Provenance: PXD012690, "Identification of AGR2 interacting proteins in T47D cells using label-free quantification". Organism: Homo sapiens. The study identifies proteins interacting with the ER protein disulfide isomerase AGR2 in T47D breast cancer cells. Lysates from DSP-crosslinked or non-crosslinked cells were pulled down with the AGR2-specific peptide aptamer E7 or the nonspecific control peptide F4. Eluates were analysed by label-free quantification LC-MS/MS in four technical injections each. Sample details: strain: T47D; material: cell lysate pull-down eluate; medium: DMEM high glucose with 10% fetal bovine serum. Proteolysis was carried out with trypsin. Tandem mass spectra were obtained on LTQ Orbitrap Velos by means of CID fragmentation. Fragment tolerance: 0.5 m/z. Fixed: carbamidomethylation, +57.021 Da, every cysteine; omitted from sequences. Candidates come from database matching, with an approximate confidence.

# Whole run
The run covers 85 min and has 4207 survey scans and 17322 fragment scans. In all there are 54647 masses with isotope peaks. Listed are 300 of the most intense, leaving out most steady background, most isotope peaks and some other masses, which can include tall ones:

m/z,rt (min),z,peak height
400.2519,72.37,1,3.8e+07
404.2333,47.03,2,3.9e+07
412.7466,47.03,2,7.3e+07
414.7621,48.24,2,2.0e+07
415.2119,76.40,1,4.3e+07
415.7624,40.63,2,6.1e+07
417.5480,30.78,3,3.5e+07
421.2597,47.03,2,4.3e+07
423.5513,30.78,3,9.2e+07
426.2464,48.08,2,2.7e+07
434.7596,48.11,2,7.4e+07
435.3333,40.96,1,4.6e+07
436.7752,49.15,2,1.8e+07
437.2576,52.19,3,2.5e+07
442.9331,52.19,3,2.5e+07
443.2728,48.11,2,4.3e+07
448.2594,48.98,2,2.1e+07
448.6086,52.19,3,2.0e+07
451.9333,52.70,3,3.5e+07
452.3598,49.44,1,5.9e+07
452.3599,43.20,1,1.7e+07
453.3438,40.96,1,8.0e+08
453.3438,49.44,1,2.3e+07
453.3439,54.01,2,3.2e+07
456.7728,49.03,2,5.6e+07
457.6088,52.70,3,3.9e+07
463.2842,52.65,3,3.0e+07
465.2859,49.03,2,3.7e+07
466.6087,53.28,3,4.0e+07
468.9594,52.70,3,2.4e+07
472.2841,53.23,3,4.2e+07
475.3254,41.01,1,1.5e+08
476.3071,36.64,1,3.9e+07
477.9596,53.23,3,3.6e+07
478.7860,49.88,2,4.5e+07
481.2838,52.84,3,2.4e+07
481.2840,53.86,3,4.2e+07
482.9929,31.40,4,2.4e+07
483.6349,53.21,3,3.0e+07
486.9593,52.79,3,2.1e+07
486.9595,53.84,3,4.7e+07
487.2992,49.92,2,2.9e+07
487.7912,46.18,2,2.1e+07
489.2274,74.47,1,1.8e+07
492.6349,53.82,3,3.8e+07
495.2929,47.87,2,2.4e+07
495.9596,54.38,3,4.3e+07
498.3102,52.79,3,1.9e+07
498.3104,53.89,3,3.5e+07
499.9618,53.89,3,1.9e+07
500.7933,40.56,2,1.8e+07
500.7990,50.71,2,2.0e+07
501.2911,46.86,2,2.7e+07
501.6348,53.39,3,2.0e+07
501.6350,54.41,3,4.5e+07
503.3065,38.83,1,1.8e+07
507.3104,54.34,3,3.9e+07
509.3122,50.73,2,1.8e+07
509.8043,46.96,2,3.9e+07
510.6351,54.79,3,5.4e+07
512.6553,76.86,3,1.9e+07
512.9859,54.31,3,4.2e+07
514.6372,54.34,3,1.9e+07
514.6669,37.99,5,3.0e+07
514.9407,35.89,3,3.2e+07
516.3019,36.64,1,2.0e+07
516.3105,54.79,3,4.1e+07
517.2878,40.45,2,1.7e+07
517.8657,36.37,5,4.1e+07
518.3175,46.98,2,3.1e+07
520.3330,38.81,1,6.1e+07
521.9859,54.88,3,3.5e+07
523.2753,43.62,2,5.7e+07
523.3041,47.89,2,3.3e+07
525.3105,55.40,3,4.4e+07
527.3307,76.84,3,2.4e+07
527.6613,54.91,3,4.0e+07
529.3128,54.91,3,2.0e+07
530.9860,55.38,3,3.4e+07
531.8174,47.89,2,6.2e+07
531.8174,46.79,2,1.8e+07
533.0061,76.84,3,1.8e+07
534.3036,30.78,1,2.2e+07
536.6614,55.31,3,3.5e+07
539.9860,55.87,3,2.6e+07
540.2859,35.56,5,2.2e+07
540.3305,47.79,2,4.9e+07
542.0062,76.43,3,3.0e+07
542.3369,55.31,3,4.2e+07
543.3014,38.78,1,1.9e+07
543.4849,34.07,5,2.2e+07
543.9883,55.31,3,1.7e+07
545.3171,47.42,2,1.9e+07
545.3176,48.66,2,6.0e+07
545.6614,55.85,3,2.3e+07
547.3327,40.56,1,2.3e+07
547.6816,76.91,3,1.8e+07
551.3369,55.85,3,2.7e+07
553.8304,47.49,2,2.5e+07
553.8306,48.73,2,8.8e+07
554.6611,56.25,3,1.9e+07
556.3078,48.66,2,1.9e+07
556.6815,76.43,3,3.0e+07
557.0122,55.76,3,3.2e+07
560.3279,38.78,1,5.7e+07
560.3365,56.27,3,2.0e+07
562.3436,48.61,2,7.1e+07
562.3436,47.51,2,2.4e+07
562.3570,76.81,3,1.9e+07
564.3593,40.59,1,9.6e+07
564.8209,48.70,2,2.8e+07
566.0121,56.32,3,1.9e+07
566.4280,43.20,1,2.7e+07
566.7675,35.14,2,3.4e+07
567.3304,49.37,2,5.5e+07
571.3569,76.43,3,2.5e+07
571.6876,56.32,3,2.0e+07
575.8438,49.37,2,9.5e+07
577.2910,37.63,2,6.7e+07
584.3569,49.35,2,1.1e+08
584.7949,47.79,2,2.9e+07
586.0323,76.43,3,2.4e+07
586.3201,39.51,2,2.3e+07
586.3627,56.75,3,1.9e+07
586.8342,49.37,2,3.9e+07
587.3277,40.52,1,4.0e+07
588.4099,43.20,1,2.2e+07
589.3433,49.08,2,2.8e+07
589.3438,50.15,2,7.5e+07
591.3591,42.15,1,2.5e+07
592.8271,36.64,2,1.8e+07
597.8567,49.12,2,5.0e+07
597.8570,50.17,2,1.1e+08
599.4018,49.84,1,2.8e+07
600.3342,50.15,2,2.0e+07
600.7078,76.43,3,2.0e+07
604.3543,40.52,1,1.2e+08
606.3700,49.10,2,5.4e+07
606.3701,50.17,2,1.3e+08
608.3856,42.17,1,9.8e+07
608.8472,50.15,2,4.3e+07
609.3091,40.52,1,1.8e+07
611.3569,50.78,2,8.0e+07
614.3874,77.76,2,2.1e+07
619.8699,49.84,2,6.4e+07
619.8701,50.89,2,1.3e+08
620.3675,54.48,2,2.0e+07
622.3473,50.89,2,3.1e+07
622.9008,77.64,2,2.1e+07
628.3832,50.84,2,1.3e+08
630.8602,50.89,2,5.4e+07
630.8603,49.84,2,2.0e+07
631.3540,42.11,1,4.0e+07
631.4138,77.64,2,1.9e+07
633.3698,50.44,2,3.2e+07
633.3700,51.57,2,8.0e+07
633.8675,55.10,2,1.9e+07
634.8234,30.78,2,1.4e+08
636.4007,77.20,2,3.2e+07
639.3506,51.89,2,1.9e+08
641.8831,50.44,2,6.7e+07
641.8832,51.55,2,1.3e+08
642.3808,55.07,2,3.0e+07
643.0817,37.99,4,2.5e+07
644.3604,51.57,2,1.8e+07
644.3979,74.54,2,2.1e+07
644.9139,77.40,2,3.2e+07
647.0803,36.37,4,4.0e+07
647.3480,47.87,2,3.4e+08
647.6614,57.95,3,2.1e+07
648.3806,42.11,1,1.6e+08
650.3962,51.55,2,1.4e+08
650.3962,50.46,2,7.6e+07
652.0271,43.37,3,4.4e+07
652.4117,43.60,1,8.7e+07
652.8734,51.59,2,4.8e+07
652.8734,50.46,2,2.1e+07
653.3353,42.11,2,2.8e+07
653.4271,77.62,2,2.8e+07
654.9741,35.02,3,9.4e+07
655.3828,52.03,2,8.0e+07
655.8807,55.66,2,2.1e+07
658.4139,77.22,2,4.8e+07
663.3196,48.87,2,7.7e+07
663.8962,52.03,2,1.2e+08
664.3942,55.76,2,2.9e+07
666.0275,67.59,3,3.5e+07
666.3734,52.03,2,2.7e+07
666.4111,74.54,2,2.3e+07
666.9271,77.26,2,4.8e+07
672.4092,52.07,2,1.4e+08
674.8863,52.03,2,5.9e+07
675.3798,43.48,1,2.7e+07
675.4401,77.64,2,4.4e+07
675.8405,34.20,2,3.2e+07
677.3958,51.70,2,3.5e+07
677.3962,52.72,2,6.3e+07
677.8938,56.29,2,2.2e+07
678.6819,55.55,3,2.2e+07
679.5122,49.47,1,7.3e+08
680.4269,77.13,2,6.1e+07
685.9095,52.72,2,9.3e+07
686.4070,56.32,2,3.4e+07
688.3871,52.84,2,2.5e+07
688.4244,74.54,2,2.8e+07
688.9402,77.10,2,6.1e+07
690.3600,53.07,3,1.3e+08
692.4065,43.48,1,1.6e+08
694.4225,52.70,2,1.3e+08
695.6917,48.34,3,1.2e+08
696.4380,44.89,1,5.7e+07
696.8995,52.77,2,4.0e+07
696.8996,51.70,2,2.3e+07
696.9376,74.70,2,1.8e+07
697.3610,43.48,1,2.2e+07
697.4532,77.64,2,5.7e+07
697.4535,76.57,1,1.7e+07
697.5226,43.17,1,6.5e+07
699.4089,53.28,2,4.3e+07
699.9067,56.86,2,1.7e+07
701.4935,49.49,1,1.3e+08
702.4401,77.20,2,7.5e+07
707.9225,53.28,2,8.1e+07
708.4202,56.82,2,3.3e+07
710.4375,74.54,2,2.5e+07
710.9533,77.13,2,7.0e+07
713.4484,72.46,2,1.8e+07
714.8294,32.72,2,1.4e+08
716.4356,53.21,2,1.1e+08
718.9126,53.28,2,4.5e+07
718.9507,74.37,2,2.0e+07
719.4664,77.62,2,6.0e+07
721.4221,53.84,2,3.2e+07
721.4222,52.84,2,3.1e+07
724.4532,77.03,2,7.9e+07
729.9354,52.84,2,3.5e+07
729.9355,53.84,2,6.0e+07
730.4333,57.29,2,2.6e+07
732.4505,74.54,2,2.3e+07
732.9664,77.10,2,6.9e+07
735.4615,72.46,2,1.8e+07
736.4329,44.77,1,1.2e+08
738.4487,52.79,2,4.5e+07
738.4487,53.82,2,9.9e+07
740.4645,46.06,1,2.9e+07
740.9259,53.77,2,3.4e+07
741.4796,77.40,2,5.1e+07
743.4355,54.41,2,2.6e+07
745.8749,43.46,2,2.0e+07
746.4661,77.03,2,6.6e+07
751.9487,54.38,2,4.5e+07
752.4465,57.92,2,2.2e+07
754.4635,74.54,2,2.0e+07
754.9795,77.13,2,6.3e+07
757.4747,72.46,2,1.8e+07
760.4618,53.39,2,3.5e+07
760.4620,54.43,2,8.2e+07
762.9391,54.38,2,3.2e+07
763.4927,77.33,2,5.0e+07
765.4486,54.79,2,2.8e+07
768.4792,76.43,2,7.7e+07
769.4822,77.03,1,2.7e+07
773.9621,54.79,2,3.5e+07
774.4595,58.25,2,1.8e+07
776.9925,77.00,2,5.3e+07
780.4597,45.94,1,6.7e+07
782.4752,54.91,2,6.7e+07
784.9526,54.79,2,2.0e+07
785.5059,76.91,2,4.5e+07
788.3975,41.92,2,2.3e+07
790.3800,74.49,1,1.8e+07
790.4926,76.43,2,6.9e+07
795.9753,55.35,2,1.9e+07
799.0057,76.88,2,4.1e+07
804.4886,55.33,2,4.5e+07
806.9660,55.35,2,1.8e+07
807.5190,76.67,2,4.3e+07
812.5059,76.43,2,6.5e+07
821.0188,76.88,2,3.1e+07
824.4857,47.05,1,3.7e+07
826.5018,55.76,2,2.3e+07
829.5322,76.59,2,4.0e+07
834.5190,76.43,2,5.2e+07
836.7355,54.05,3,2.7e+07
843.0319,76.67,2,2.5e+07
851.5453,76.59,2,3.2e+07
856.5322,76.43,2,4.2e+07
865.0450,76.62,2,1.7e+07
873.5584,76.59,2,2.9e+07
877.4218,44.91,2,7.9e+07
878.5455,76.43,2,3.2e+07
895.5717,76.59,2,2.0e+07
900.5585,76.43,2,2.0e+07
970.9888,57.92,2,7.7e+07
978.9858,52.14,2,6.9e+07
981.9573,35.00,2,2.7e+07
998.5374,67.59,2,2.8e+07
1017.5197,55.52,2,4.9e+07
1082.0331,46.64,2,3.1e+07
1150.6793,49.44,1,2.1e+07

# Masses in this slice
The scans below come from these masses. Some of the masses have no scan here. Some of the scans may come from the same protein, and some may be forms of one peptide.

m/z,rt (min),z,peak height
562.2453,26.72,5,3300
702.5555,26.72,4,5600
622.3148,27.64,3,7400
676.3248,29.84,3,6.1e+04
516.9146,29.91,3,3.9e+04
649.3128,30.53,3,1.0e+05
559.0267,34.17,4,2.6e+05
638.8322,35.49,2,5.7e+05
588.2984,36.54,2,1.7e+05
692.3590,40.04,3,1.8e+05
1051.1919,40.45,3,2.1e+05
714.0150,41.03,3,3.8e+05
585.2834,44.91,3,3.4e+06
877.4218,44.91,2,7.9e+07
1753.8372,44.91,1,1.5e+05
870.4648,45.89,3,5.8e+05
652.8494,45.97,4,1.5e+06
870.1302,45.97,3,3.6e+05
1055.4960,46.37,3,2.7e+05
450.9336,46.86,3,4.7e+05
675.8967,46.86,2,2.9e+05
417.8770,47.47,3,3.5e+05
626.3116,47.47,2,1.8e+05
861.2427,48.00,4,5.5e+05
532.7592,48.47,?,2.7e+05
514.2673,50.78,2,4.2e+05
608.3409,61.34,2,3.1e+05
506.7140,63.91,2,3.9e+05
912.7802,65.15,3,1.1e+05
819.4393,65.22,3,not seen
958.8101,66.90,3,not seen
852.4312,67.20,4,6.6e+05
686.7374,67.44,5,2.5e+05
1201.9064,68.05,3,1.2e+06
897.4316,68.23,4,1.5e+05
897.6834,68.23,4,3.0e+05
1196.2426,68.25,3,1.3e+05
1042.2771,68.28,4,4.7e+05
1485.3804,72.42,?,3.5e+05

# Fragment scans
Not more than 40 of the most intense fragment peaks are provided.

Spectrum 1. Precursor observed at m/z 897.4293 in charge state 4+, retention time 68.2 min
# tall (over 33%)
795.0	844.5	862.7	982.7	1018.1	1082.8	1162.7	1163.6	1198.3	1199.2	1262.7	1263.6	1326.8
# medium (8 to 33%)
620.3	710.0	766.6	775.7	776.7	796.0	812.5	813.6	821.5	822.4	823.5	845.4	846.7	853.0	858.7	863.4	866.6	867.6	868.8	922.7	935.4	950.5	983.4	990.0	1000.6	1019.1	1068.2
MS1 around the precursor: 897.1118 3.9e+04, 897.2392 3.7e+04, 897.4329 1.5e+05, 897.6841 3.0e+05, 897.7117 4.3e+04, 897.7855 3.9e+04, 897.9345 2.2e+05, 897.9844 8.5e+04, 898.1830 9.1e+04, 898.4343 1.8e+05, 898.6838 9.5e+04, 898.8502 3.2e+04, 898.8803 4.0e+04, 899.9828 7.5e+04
Marked peaks: 812.5 (y7+); 710.0 (y12++); 766.6 (y13++ +L); 795.0 (y14++ +G); 844.5 (y15++ +V); 982.7 (y17++ +YL); 1018.1 (y18++ +A); 1082.8 (y19++ +E); 1162.7 (y20++ +C); 775.7 (y20+++); 1198.3 (y21++ +A); 1262.7 (y22++ +E); 1326.8 (y23++ +Q); 922.7 (y24+++ +L); 990.0 (y26+++ +MA); 620.3 (b6+); 822.4 (b8+ +MA); 935.4 (b9+ +L); 950.5 (b17++)
Candidate peptides:
#1 FQSSAVMALQEACEAYLVGLFEDTNLCAIHAK [90%]
Protein: Histone H3.1 (H3C1, P68431)

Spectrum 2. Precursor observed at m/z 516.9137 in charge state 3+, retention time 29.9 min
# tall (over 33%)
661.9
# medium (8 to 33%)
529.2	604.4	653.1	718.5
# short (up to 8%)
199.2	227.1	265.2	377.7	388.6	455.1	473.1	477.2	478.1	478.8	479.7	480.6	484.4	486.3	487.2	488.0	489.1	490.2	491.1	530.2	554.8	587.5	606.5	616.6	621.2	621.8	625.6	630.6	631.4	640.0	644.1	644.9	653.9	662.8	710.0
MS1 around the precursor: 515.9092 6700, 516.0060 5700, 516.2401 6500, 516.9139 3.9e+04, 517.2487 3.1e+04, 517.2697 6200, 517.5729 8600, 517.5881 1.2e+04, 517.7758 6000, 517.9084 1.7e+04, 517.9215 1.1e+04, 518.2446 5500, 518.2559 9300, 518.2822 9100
Marked peaks: 529.2 (y5+); 377.7 (y7++ +PQ); 604.4 (y11++); 661.9 (y12++ +D); 718.5 (y13++ +L); 227.1 (b2+ +IL); 199.2 (a2+); 653.1 (y12-H2O++ or y12-NH3++); 530.2 (y5+ isotope)
Candidate peptides:
#1 ILDNTSEPQPGEAR with a sodium ion in place of a proton (+21.982 Da) (unlocalised) [40%]
Protein: Carnitine O-palmitoyltransferase 1, liver isoform (CPT1A, P50416), if the peptide is right

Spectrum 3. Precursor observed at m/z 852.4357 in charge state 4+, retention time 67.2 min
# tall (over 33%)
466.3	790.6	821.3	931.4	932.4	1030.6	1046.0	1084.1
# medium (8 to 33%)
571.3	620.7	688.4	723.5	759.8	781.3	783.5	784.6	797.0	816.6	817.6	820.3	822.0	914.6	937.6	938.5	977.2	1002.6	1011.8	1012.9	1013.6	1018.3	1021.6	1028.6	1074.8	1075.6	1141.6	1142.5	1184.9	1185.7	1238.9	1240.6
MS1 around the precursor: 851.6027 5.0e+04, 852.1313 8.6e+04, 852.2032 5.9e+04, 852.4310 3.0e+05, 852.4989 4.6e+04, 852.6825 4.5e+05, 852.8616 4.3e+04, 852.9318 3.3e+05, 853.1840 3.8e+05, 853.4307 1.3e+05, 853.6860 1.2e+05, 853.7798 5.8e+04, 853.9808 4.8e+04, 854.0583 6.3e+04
Marked peaks: nothing assigned
Candidate peptides: no reliable match

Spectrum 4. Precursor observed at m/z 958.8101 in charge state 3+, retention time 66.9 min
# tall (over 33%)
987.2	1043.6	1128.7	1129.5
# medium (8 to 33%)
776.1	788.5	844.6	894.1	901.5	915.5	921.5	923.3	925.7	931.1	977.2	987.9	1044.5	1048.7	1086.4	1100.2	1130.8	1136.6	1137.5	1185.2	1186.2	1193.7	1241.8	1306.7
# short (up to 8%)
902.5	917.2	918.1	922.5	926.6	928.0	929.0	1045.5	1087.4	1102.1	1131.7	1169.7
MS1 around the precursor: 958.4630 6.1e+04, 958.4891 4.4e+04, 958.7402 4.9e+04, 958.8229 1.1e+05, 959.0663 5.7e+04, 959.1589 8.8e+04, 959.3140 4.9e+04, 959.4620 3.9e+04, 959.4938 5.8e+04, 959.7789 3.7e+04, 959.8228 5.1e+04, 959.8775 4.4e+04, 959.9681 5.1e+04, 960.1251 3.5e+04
Marked peaks: 776.1 (y13++); 844.6 (y14++ +H); 894.1 (y15++ +V); 987.2 (y17++ +GE); 1043.6 (y18++ +L); 1100.2 (y19++ +L); 1128.7 (y20++ +G); 1185.2 (y21++ +L); 1241.8 (y22++ +L); 925.7 (y24+++ +YE); 788.5 (b7+); 901.5 (b8+ +L); 902.5 (b8+ isotope)
Candidate peptides:
#1 VYELLGLLGEVHPSEM[Oxidation]INNAENLFR selected as M+1 [80%]
Protein: DNA-dependent protein kinase catalytic subunit (PRKDC, P78527), if the peptide is right

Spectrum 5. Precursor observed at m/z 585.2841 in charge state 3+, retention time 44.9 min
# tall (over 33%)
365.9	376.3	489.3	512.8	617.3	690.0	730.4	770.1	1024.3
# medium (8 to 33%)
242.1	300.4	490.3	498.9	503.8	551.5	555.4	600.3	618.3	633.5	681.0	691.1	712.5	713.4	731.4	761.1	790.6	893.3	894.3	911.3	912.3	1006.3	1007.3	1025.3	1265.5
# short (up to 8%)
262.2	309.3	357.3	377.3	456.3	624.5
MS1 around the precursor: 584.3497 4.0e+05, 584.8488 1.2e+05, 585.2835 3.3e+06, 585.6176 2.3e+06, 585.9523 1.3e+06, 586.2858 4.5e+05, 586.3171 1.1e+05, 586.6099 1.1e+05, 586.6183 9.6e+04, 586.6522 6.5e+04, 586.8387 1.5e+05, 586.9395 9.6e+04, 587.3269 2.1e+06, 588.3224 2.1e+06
Marked peaks: 262.2 (y2+ +SR); 376.3 (y3+ +N); 489.3 (y4+ +I); 617.3 (y5+ +Q); 309.3 (y5++); 730.4 (y6+ +L); 365.9 (y6++); 712.5 (y13++); 770.1 (y14++ +D); 911.3 (b9+); 456.3 (b9++); 1024.3 (b10+ +I); 512.8 (b10++); 1265.5 (b12+ +LQ); 633.5 (b12++); 690.0 (b13++ +I); 790.6 (b15++ +NS); 600.3 (y5-NH3+); 761.1 (y14-H2O++); 893.3 (b9-H2O+); 1006.3 (b10-H2O+); 503.8 (b10-H2O++); 624.5 (b12-H2O++); 681.0 (b13-H2O++); 377.3 (y3+ isotope); 490.3 (y4+ isotope); 618.3 (y5+ isotope); 731.4 (y6+ isotope); 894.3 (b9-H2O+ isotope); 912.3 (b9+ isotope); 1025.3 (b10+ isotope)
Candidate peptides:
#1 NTDGSTDYGILQINSR [99%]
Protein: Lysozyme C (LYZ, P00698, Gallus gallus), a common contaminant

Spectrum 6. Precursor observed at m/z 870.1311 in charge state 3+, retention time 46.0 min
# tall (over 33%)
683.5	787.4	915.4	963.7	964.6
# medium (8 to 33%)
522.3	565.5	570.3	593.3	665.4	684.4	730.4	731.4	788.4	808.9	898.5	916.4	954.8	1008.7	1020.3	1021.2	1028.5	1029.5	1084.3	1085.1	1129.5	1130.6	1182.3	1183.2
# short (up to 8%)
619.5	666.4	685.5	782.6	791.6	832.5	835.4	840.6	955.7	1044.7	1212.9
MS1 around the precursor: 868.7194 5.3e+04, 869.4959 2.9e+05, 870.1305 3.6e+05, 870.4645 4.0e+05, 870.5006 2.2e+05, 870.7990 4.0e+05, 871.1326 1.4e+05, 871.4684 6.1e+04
Marked peaks: 522.3 (y4+); 593.3 (y5+ +A); 730.4 (y6+ +H); 787.4 (y7+ +G); 915.4 (y8+ +Q); 1028.5 (y9+ +L); 1129.5 (y10+ +T); 565.5 (y10++); 963.7 (y17++); 1020.3 (y18++ +I); 1084.3 (y19++ +K); 1212.9 (y22++ +AGE); 808.9 (y22+++); 832.5 (y23+++ +A); 570.3 (b6+); 683.5 (b7+ +I); 619.5 (b12++); 1008.7 (b19++); 1182.3 (b22++ +AFE); 898.5 (y8-NH3+); 665.4 (b7-H2O+); 788.4 (y7+ isotope); 916.4 (y8+ isotope); 1029.5 (y9+ isotope); 1130.6 (y10+ isotope)
Candidate peptides:
#1 IAAGEKIPLSQEEITLQGHAFEAR [99%]
Protein: Methylcrotonoyl-CoA carboxylase subunit alpha, mitochondrial (MCCC1, Q96RQ3)

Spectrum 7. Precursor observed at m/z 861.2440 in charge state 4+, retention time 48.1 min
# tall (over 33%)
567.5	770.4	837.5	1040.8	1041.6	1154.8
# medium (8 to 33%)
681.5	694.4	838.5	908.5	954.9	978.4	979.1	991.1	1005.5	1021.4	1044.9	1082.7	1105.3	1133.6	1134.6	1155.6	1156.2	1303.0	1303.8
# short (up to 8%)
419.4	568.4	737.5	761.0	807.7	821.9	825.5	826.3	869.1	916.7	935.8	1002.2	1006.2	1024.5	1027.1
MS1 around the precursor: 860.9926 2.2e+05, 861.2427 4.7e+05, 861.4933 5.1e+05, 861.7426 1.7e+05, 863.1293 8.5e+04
Marked peaks: nothing assigned
Candidate peptides: no peptide assigned

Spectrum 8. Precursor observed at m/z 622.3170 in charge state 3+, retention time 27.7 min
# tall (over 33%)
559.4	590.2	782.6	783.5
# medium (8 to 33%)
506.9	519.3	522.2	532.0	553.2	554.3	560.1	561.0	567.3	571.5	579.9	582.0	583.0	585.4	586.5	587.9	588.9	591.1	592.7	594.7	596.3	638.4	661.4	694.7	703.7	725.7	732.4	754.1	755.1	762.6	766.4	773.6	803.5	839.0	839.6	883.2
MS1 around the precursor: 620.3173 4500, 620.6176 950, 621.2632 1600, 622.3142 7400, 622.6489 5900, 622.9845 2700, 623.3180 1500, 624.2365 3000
Marked peaks: 519.3 (y5+); 590.2 (y6+ +A); 661.4 (y7+ +A); 732.4 (y8+ +A); 754.1 (y15++); 782.6 (y16++ +G); 839.0 (y17++ +L); 560.1 (y17+++); 532.0 (b10++); 567.3 (b11++ +A); 638.4 (b13++ +AA); 591.1 (y6+ isotope)
Candidate peptides:
#1 TSLGTEQHHAAAAASVASR [99%]
Protein: Prostaglandin E2 receptor EP4 subtype (PTGER4, P35408)

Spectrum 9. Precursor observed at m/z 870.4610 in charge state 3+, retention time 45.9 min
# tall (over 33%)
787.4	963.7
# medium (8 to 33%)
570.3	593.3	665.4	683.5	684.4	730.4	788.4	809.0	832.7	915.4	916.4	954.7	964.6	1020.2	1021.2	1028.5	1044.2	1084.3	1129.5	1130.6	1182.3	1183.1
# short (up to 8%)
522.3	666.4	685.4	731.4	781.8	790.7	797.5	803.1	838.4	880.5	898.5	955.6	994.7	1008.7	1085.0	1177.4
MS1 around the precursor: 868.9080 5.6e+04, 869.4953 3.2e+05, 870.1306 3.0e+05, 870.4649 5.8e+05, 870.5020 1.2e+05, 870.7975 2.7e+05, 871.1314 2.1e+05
Marked peaks: 522.3 (y4+); 593.3 (y5+ +A); 730.4 (y6+ +H); 787.4 (y7+ +G); 915.4 (y8+ +Q); 1028.5 (y9+ +L); 1129.5 (y10+ +T); 963.7 (y17++); 1020.2 (y18++ +I); 1084.3 (y19++ +K); 1177.4 (y21++ +GE); 809.0 (y22+++ +A); 832.7 (y23+++ +A); 570.3 (b6+); 683.5 (b7+ +I); 1008.7 (b19++); 1044.2 (b20++ +A); 1182.3 (b22++ +FE); 898.5 (y8-NH3+); 954.7 (y17-H2O++); 665.4 (b7-H2O+); 838.4 (b16-H2O++); 788.4 (y7+ isotope); 916.4 (y8+ isotope); 1130.6 (y10+ isotope)
Candidate peptides:
#1 IAAGEKIPLSQEEITLQGHAFEAR selected as M+1 [80%]
#2 IAAGEKIPLSQ[Deamidated]EEITLQGHAFEAR [5%]
A deamidated peptide is hard to tell from a heavier isotope of the unmodified one.
Protein: Methylcrotonoyl-CoA carboxylase subunit alpha, mitochondrial (MCCC1, Q96RQ3)

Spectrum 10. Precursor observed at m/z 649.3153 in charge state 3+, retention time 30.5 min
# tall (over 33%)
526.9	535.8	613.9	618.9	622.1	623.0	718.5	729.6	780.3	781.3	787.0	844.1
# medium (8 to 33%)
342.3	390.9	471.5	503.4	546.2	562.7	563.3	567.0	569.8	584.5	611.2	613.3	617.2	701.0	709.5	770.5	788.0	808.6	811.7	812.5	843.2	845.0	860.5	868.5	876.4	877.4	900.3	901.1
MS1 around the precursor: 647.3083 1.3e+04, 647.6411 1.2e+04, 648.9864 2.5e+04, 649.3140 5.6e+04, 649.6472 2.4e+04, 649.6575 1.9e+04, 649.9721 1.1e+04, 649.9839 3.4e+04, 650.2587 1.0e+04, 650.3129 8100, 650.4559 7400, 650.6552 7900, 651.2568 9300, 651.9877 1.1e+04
Marked peaks: 709.5 (y7+); 808.6 (y8+ +V); 535.8 (y10++ +MM); 618.9 (b10++); 900.3 (b16++)
Candidate peptides:
#1 DEFNLQKMMVM[Oxidation]VTASGK selected as M+1 [30%]
#2 DEFN[Deamidated]LQKMMVM[Oxidation]VTASGK [10%]
A deamidated peptide is hard to tell from a heavier isotope of the unmodified one.
Protein: ER membrane protein complex subunit 1 (EMC1, Q8N766), if the peptide is right

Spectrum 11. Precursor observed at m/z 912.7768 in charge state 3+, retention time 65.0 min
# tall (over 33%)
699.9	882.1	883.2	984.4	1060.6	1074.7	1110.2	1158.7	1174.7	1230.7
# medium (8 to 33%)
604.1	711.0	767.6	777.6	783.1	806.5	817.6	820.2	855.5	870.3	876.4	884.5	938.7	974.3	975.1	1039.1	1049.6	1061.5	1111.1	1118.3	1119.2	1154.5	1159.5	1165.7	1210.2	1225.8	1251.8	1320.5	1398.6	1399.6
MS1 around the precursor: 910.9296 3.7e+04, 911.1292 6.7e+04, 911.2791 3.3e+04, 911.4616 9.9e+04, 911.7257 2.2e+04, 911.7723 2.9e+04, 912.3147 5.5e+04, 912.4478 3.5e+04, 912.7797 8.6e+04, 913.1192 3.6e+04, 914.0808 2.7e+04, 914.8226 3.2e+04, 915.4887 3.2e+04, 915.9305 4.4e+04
Marked peaks: 806.5 (y13++); 882.1 (y14++ +E[Cation:Na]); 938.7 (y15++ +I); 1060.6 (y17++ +PF); 1110.2 (y18++ +V); 1158.7 (y19++ +P); 1251.8 (y21++ +GE)
Candidate peptides:
#1 YAGEPVPFIEPPESFEFYAQQLR + a sodium ion in place of a proton (+21.982 Da) (site open) [40%]
Protein: Leucine-rich PPR motif-containing protein, mitochondrial (LRPPRC, P42704), if the peptide is right

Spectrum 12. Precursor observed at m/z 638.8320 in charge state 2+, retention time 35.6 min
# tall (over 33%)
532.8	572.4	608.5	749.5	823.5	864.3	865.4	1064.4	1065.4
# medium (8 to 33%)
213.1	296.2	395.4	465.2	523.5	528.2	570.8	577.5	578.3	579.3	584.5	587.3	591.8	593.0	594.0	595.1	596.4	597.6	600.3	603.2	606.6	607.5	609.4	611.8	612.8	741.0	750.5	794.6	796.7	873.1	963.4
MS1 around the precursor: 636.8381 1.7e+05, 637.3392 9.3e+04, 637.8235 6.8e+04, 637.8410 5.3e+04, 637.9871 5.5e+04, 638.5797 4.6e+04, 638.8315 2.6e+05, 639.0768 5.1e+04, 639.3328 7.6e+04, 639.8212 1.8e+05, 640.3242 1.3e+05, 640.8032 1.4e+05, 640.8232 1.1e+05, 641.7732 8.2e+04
Marked peaks: 465.2 (y4+); 578.3 (y5+ +I); 749.5 (y7+ +GN); 864.3 (y8+ +D); 963.4 (y9+ +V); 1064.4 (y10+ +T); 532.8 (y10++); 213.1 (b2+ +VI); 528.2 (b5+ +TVD); 296.2 (b3-H2O+); 750.5 (y7+ isotope); 865.4 (y8+ isotope); 1065.4 (y10+ isotope)
Candidate peptides:
#1 VITVDGNICTGK [99%]
Protein: NADH dehydrogenase [ubiquinone] 1 alpha subcomplex subunit 10, mitochondrial (NDUFA10, O95299)

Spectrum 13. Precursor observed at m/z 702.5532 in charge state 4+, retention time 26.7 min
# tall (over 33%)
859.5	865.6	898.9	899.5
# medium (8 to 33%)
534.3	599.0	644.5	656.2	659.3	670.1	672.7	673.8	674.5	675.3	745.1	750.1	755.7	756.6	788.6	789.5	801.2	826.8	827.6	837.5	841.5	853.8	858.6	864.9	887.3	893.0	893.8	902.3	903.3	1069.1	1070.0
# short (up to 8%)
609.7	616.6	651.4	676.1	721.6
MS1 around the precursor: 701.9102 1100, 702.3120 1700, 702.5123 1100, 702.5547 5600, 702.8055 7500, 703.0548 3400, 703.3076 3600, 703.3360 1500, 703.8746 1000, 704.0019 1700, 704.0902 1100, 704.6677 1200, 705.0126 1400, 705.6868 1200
Marked peaks: 644.5 (y6+); 788.6 (y8+ +GS); 599.0 (y11++ +RHD); 656.2 (y12++ +D); 801.2 (y14++ +CE); 858.6 (y15++ +D); 1069.1 (y18++ +YEE); 864.9 (y22+++); 898.9 (y23+++ +T); 609.7 (y16-H2O+++)
Candidate peptides:
#1 ITDNVKYEEDCEDRHDGSSNGNPR [99%]
Protein: Transcription factor AP-2 gamma (TFAP2C, Q92754)

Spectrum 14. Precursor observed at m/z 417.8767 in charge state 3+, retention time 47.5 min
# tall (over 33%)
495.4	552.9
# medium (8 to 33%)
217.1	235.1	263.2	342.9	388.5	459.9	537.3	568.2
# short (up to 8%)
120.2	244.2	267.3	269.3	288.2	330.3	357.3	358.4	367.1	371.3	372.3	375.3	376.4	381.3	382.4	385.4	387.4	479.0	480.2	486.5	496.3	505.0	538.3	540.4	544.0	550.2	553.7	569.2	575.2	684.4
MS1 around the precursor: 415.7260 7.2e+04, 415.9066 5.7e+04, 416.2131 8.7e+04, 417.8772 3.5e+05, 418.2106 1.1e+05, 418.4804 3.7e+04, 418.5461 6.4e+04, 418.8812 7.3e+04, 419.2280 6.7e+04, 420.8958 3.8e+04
Marked peaks: 244.2 (y2+ +PK); 381.3 (y3+ +H); 537.3 (y5+ +GV); 269.3 (y5++); 684.4 (y6+ +F); 342.9 (y6++); 459.9 (y8++ +SF); 495.4 (y9++ +A); 552.9 (y10++ +D); 263.2 (b2+ +FD); 568.2 (b5+ +ASF); 235.1 (a2+); 538.3 (y5+ isotope); 569.2 (b5+ isotope)
Candidate peptides:
#1 FDASFFGVHPK [99%]
Protein: Fatty acid synthase (FASN, P49327)

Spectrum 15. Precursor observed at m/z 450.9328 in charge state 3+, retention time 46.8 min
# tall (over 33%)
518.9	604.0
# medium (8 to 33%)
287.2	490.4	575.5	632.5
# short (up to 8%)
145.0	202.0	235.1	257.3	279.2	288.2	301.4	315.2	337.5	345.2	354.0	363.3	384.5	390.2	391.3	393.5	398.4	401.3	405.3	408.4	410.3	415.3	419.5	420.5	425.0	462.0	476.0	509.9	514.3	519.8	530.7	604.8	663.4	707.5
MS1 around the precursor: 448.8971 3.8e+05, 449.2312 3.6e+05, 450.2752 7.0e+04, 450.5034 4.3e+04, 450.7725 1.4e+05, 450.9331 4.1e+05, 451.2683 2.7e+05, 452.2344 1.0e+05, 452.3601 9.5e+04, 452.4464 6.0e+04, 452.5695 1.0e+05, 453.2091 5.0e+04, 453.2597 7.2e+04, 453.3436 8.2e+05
Marked peaks: 401.3 (y3+ +LLR); 514.3 (y4+ +L); 462.0 (y8++); 490.4 (y9++ +G); 518.9 (y10++ +G); 575.5 (y11++ +L); 604.0 (y12++ +G); 632.5 (y13++ +G); 202.0 (b3+ +SGG); 315.2 (b4+ +L); 419.5 (b10++); 287.2 (a4+)
Candidate peptides:
#1 SGGLGGSHALLLLR [99%]
Protein: Leucine-rich PPR motif-containing protein, mitochondrial (LRPPRC, P42704)

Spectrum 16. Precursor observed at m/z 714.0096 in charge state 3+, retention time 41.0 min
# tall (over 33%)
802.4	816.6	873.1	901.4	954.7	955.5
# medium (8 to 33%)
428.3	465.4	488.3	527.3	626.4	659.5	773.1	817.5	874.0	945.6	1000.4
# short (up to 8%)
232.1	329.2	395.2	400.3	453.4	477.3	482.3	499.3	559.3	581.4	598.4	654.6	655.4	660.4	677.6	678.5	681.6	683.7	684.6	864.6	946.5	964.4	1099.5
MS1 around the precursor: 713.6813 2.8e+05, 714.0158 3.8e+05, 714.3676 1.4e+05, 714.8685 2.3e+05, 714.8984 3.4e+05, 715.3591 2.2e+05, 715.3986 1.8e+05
Marked peaks: 964.4 (y8+); 659.5 (y11++ +PQK); 773.1 (y13++ +IN); 816.6 (y14++ +S); 873.1 (y15++ +L); 954.7 (y16++ +Y); 232.1 (b2+ +AC); 395.2 (b3+ +Y); 488.3 (y4-H2O+); 945.6 (y16-H2O++); 901.4 (b8-H2O+)
Candidate peptides:
#1 ACYLSINPQKDETLETEK selected as M+1 [35%]
#2 ACYLSIN[Deamidated]PQKDETLETEK [30%]
#3 ACYLSINPQ[Deamidated]KDETLETEK [15%]
Protein: Alpha-centractin (ACTR1A, P61163), if the peptide is right

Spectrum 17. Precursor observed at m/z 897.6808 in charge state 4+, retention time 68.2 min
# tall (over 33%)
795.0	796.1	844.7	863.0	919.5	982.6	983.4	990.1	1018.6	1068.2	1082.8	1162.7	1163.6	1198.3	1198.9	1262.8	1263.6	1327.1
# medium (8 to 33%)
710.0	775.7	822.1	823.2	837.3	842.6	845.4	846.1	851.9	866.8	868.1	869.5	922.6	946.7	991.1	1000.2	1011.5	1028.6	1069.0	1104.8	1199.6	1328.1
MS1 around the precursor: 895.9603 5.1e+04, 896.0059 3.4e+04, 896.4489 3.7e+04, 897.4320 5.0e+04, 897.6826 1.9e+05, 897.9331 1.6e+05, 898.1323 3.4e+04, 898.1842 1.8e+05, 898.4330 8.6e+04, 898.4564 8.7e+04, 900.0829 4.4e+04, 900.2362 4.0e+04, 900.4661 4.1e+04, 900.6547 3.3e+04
Marked peaks: 710.0 (y12++); 795.0 (y14++ +GL); 982.6 (y17++ +YLV); 1082.8 (y19++ +EA); 1162.7 (y20++ +C); 775.7 (y20+++); 1198.3 (y21++ +A); 1262.8 (y22++ +E); 1327.1 (y23++ +Q); 922.6 (y24+++ +L); 990.1 (y26+++ +MA); 1104.8 (y30+++); 1000.2 (b18++); 1028.6 (b19++ +G)
Candidate peptides:
#1 FQSSAVMALQEACEAYLVGLFEDTNLCAIHAK selected as M+1 [45%]
#2 FQSSAVMALQEACEAYLVGLFEDTN[Deamidated]LCAIHAK [15%]
#3 FQSSAVMALQ[Deamidated]EACEAYLVGLFEDTNLCAIHAK [10%]
#4 FQ[Deamidated]SSAVMALQEACEAYLVGLFEDTNLCAIHAK [10%]
Protein: Histone H3.1 (H3C1, P68431), if the peptide is right

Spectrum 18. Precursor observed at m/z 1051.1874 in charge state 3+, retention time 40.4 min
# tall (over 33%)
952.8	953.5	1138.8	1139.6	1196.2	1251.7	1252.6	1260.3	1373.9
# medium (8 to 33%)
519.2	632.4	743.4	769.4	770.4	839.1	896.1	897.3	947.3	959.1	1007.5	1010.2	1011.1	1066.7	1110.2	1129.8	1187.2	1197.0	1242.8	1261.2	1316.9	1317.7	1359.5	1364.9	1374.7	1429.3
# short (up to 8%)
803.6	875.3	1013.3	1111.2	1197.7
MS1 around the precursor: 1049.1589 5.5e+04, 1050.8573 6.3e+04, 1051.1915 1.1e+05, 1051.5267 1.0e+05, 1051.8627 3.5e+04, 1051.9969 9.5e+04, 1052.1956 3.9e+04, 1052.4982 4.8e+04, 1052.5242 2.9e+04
Marked peaks: 769.4 (y8+); 803.6 (y16++); 839.1 (y17++ +A); 896.1 (y18++ +N); 952.8 (y19++ +L); 1010.2 (y20++ +D); 1066.7 (y21++ +L); 1110.2 (y22++ +S); 1138.8 (y23++ +G); 1196.2 (y24++ +D); 1260.3 (y25++ +Q); 1316.9 (y26++ +I); 1373.9 (y27++ +N); 959.1 (y28+++ +Q); 1013.3 (y29+++ +Y); 519.2 (b4+); 632.4 (b5+ +I); 875.3 (b7+ +QD); 1129.8 (y23-H2O++); 1187.2 (y24-H2O++); 743.4 (b6-NH3+); 770.4 (y8+ isotope)
Candidate peptides:
#1 IYQNIQDGSLDLNAAESGVQHKPSAPQGGR selected as M+1 [75%]
Protein: Ras-related protein Rab-14 (RAB14, P61106), if the peptide is right

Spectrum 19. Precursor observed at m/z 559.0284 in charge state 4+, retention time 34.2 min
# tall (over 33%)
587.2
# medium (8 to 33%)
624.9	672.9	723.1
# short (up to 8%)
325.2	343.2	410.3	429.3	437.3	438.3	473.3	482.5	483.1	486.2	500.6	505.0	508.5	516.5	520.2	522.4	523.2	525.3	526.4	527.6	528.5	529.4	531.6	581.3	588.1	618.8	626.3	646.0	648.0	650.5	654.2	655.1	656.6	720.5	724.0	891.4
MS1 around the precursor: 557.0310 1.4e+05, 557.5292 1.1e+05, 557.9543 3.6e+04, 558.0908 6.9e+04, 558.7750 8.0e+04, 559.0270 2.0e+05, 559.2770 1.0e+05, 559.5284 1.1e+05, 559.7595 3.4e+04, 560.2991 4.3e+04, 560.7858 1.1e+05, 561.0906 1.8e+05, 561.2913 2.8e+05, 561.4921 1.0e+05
Marked peaks: nothing assigned
Candidate peptides: unidentified

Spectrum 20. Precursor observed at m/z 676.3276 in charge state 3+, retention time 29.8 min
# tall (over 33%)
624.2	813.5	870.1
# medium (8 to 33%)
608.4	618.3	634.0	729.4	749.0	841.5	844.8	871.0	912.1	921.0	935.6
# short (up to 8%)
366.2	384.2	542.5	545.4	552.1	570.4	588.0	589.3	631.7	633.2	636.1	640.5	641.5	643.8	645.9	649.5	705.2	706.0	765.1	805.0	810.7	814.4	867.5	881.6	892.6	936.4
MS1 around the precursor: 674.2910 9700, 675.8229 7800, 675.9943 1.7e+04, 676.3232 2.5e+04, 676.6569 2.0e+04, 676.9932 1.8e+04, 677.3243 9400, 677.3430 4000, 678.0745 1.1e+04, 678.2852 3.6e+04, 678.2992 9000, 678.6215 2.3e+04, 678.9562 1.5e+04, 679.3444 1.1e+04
Marked peaks: 618.3 (y5+); 749.0 (y14++); 841.5 (y16++ +GQ); 870.1 (y17++ +G); 935.6 (y18++ +M); 624.2 (y18+++); 384.2 (b5-H2O+)
Candidate peptides:
#1 GVMGGQSAGPQHTEAETIQK selected as M+1 [85%]
#2 GEGGTPAPASLPGGSKEEEEK [5%]
Protein: General vesicular transport factor p115 (USO1, O60763)

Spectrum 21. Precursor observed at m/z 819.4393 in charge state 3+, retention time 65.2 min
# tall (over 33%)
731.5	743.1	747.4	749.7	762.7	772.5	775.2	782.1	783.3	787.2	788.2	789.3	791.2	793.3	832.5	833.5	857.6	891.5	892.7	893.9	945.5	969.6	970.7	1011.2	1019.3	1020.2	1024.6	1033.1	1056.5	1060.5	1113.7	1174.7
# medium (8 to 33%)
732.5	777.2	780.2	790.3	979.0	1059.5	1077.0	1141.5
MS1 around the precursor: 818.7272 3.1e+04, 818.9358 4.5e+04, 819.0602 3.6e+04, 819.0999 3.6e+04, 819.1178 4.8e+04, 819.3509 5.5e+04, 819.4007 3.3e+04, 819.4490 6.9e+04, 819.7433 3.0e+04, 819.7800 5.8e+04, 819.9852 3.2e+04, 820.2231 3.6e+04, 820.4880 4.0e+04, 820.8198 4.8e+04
Marked peaks: 1060.5 (y10+); 777.2 (y14++); 749.7 (b13++); 1141.5 (b21++)
Candidate peptides:
#1 LLQYSDALEHLLTTGQ[Deamidated]GVVLER [25%]
#2 LLQ[Deamidated]YSDALEHLLTTGQGVVLER [20%]
#3 LLQYSDALEHLLTTGQGVVLER selected as M+1 [15%]
#4 LLQYSDALEHLLTTGQGVVLER[Deamidated] [5%]
Protein: NADH dehydrogenase [ubiquinone] 1 alpha subcomplex subunit 10, mitochondrial (NDUFA10, O95299), if the peptide is right

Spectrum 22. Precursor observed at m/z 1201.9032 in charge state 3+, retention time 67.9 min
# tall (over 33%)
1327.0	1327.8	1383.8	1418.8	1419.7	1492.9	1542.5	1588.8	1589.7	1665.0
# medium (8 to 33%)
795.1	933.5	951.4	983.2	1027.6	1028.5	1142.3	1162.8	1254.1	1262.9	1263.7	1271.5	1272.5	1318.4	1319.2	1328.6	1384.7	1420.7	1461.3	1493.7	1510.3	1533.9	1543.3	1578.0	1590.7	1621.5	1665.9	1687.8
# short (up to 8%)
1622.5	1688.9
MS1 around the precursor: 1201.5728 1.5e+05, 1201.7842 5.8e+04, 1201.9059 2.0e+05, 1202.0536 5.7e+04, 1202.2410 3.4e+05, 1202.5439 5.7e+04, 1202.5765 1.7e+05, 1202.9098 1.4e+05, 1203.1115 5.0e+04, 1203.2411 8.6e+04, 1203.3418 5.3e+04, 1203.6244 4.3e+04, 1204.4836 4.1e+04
Marked peaks: 1419.7 (y12+); 1589.7 (y14+ +GL); 983.2 (y17++ +YLV); 1262.9 (y22++); 1327.0 (y23++ +Q); 1383.8 (y24++ +L); 1492.9 (y26++ +M[Oxidation]A); 1542.5 (y27++ +V); 1578.0 (y28++ +A); 1621.5 (y29++ +S); 1665.0 (y30++ +S); 951.4 (b9+); 1254.1 (y22-H2O++); 933.5 (b9-H2O+); 1027.6 (b19-H2O++); 1420.7 (y12+ isotope); 1590.7 (y14+ isotope)
Candidate peptides:
#1 FQSSAVM[Oxidation]ALQEACEAYLVGLFEDTN[Deamidated]LCAIHAK [50%]
#2 FQSSAVM[Oxidation]ALQ[Deamidated]EACEAYLVGLFEDTNLCAIHAK [30%]
Too few site-determining ions to place the modification firmly.
Protein: Histone H3.1 (H3C1, P68431), if the peptide is right

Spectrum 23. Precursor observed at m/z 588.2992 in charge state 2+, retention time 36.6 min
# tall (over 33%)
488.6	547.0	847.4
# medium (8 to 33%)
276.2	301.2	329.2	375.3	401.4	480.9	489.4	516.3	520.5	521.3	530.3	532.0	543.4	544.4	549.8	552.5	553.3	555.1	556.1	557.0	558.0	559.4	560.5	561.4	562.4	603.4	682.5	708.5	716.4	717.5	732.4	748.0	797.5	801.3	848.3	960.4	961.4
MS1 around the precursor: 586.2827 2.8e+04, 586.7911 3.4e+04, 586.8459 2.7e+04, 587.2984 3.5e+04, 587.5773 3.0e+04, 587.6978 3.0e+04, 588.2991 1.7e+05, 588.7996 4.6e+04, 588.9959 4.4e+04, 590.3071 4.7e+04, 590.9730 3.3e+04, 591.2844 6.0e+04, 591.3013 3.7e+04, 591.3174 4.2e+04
Marked peaks: 276.2 (y2+ +TR); 375.3 (y3+ +V); 603.4 (y5+ +DI); 732.4 (y6+ +E); 847.4 (y7+ +D); 960.4 (y8+ +I); 480.9 (y8++); 516.3 (y9++ +A); 329.2 (b4+); 801.3 (b8+); 301.2 (a4+); 848.3 (y7+ isotope); 961.4 (y8+ isotope)
Candidate peptides:
#1 GSAIDEDIVTR [99%]
Protein: Torsin-1B (TOR1B, O14657)

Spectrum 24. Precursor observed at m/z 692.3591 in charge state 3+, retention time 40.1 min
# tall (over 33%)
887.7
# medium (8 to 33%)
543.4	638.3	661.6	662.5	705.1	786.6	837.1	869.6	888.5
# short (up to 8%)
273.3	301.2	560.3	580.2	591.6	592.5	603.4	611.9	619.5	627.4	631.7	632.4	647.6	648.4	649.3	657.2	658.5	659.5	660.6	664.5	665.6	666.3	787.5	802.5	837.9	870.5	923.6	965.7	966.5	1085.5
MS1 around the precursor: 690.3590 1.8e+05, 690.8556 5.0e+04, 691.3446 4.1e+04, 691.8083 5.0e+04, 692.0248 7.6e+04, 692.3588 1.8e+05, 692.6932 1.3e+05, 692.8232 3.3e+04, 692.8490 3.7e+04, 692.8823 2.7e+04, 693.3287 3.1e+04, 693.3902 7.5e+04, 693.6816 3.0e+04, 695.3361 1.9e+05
Marked peaks: 603.4 (y5+); 1085.5 (y10+); 543.4 (y10++); 611.9 (y11++ +H); 661.6 (y12++ +V); 705.1 (y13++ +S); 786.6 (y14++ +Y); 837.1 (y15++ +T); 887.7 (y16++ +T); 965.7 (y18++ +GV); 301.2 (b4+); 666.3 (b7+ +TTY); 638.3 (a7+ or y18-H2O+++)
Candidate peptides:
#1 GSGVTTYSVHPGTVQSELVR selected as M+1 [90%]
Protein: Retinol dehydrogenase 11 (RDH11, Q8TC12)

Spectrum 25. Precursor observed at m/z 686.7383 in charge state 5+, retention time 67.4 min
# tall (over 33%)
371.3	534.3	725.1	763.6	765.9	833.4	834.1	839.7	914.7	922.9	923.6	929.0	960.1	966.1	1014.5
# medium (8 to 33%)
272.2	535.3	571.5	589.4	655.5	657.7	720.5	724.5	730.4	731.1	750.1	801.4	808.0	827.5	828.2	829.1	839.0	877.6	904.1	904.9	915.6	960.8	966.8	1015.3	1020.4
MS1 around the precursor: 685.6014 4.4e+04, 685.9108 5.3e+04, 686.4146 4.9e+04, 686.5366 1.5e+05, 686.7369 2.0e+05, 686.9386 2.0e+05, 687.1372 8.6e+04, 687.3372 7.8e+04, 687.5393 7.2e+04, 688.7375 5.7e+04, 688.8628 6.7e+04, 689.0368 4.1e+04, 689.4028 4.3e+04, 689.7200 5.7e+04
Marked peaks: nothing assigned
Candidate peptides: none found

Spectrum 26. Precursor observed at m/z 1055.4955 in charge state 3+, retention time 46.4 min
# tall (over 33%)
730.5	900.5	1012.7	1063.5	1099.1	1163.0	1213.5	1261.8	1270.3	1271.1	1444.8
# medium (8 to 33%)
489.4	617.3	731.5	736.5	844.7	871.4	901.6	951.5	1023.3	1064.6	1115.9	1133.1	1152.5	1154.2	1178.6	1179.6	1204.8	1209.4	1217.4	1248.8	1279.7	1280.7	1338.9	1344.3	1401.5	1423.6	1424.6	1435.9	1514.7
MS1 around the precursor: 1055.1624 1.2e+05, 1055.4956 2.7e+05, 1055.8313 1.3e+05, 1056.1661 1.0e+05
Marked peaks: 489.4 (y4+); 617.3 (y5+ +Q); 730.5 (y6+ +L); 900.5 (y8+ +GI); 1178.6 (y10+ +DY); 1279.7 (y11+ +T); 1423.6 (y13+ +GS); 1012.7 (y18++); 1099.1 (y20++ +AT); 1163.0 (y21++ +Q); 1213.5 (y22++ +T); 1270.3 (y23++ +N); 1344.3 (y24++ +F); 1401.5 (y25++ +N); 1444.8 (y26++ +S); 871.4 (b15++); 1133.1 (b20++); 1338.9 (b24++); 1154.2 (y21-H2O++); 1204.8 (y22-H2O++); 1152.5 (b21-H2O++); 1063.5 (y9+ or y19++); 1261.8 (y23-H2O++ or y11-H2O+); 731.5 (y6+ isotope); 901.6 (y8+ isotope); 1424.6 (y13+ isotope)
Candidate peptides:
#1 FESNFNTQATNRN[Deamidated]TDGSTDYGILQINSR [40%]
#2 FESNFNTQATN[Deamidated]RNTDGSTDYGILQINSR [25%]
#3 FESNFNTQATNRNTDGSTDYGILQ[Deamidated]INSR [15%]
Too few site-determining ions to place the modification firmly.
Protein: Lysozyme C (LYZ, P00698, Gallus gallus), a common contaminant, if the peptide is right

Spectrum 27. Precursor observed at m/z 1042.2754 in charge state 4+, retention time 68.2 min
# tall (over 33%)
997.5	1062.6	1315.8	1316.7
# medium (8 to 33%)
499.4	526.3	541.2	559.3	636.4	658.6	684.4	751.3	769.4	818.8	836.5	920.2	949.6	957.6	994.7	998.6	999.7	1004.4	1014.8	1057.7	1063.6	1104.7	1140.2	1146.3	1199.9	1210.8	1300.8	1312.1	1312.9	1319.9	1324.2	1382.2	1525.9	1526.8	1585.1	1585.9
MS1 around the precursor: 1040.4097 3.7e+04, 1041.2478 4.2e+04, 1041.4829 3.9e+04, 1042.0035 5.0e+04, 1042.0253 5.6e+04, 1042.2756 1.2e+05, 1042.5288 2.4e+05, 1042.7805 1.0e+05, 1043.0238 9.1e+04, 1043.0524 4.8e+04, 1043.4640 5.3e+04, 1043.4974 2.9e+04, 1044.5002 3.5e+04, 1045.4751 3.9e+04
Marked peaks: 997.5 (y11+); 499.4 (y11++); 994.7 (y19++); 1104.7 (y21++ +GY); 1140.2 (y22++ +A); 684.4 (b6+); 1210.8 (b22++); 1585.1 (b28++); 769.4 (y8-NH3+); 1004.4 (b10-H2O+); 541.2 (a5+); 998.6 (y11+ isotope)
Candidate peptides:
#1 IDNLIDPGSPFLELSQ[Deamidated]FAGYQLYDNEEVPGGGIITGIGR [20%]
#2 IDNLIDPGSPFLELSQFAGYQLYDNEEVPGGGIITGIGR selected as M+1 [15%]
#3 IDN[Deamidated]LIDPGSPFLELSQFAGYQLYDNEEVPGGGIITGIGR [5%]
#4 IDNLIDPGSPFLELSQFAGYQ[Deamidated]LYDNEEVPGGGIITGIGR [5%]
Protein: Methylcrotonoyl-CoA carboxylase beta chain, mitochondrial (MCCC2, Q9HCC0), if the peptide is right

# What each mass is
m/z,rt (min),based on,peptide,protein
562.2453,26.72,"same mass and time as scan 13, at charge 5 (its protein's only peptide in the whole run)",ITDNVKYEEDCEDRHDGSSNGNPR,TFAP2C (rests on one peptide)
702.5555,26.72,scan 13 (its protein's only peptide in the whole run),ITDNVKYEEDCEDRHDGSSNGNPR,TFAP2C (rests on one peptide)
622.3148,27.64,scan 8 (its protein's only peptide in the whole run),TSLGTEQHHAAAAASVASR,PTGER4 (rests on one peptide)
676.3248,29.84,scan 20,GVMGGQSAGPQHTEAETIQK selected as M+1,USO1
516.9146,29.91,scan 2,"ILDNTSEPQPGEAR plus a sodium ion in place of a proton (+21.982 Da), site not determined (only a guess)","CPT1A, if the peptide is right"
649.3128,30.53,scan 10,DEFNLQKMMVM[Oxidation]VTASGK selected as M+1 (only a guess),"EMC1, if the peptide is right"
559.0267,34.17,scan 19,unknown,-
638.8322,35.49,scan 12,VITVDGNICTGK,NDUFA10
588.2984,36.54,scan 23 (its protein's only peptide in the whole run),GSAIDEDIVTR,TOR1B (rests on one peptide)
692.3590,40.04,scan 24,GSGVTTYSVHPGTVQSELVR selected as M+1,RDH11
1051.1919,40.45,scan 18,IYQNIQDGSLDLNAAESGVQHKPSAPQGGR selected as M+1 (uncertain),"RAB14, if the peptide is right"
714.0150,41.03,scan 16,ACYLSINPQKDETLETEK selected as M+1 (only a guess),"ACTR1A, if the peptide is right"
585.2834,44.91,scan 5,NTDGSTDYGILQINSR,"LYZ of Gallus gallus, a contaminant"
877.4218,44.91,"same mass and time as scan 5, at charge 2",NTDGSTDYGILQINSR,"LYZ of Gallus gallus, a contaminant"
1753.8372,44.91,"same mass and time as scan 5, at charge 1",NTDGSTDYGILQINSR,"LYZ of Gallus gallus, a contaminant"
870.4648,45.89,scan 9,IAAGEKIPLSQEEITLQGHAFEAR selected as M+1 (uncertain),MCCC1
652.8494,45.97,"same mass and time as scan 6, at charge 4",IAAGEKIPLSQEEITLQGHAFEAR,MCCC1
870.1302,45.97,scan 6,IAAGEKIPLSQEEITLQGHAFEAR,MCCC1
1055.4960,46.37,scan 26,FESNFNTQATNRN[Deamidated]TDGSTDYGILQINSR (only a guess),"LYZ of Gallus gallus, a contaminant, if the peptide is right"
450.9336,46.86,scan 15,SGGLGGSHALLLLR,LRPPRC
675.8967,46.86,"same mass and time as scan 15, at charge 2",SGGLGGSHALLLLR,LRPPRC
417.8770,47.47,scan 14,FDASFFGVHPK,FASN
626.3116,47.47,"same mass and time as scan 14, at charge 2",FDASFFGVHPK,FASN
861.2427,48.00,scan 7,unknown,-
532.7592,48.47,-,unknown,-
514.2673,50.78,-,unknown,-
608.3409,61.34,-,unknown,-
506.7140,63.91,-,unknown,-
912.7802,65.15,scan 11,"YAGEPVPFIEPPESFEFYAQQLR and a sodium ion in place of a proton (+21.982 Da), position not fixed by the fragments (only a guess)","LRPPRC, if the peptide is right"
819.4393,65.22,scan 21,LLQYSDALEHLLTTGQ[Deamidated]GVVLER (only a guess),"NDUFA10, if the peptide is right"
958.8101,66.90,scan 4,VYELLGLLGEVHPSEM[Oxidation]INNAENLFR selected as M+1 (uncertain),"PRKDC, if the peptide is right"
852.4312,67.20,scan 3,unknown,-
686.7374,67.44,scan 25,unknown,-
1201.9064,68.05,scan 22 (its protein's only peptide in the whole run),FQSSAVM[Oxidation]ALQEACEAYLVGLFEDTN[Deamidated]LCAIHAK (only a guess),"H3C1, if the peptide is right (rests on one peptide)"
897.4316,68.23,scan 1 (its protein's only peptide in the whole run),FQSSAVMALQEACEAYLVGLFEDTNLCAIHAK,H3C1 (rests on one peptide)
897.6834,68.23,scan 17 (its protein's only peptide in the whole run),FQSSAVMALQEACEAYLVGLFEDTNLCAIHAK selected as M+1 (only a guess),"H3C1, if the peptide is right (rests on one peptide)"
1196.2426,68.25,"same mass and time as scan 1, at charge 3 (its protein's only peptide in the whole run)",FQSSAVMALQEACEAYLVGLFEDTNLCAIHAK,H3C1 (rests on one peptide)
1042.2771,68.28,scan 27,IDNLIDPGSPFLELSQ[Deamidated]FAGYQLYDNEEVPGGGIITGIGR (only a guess),"MCCC2, if the peptide is right"
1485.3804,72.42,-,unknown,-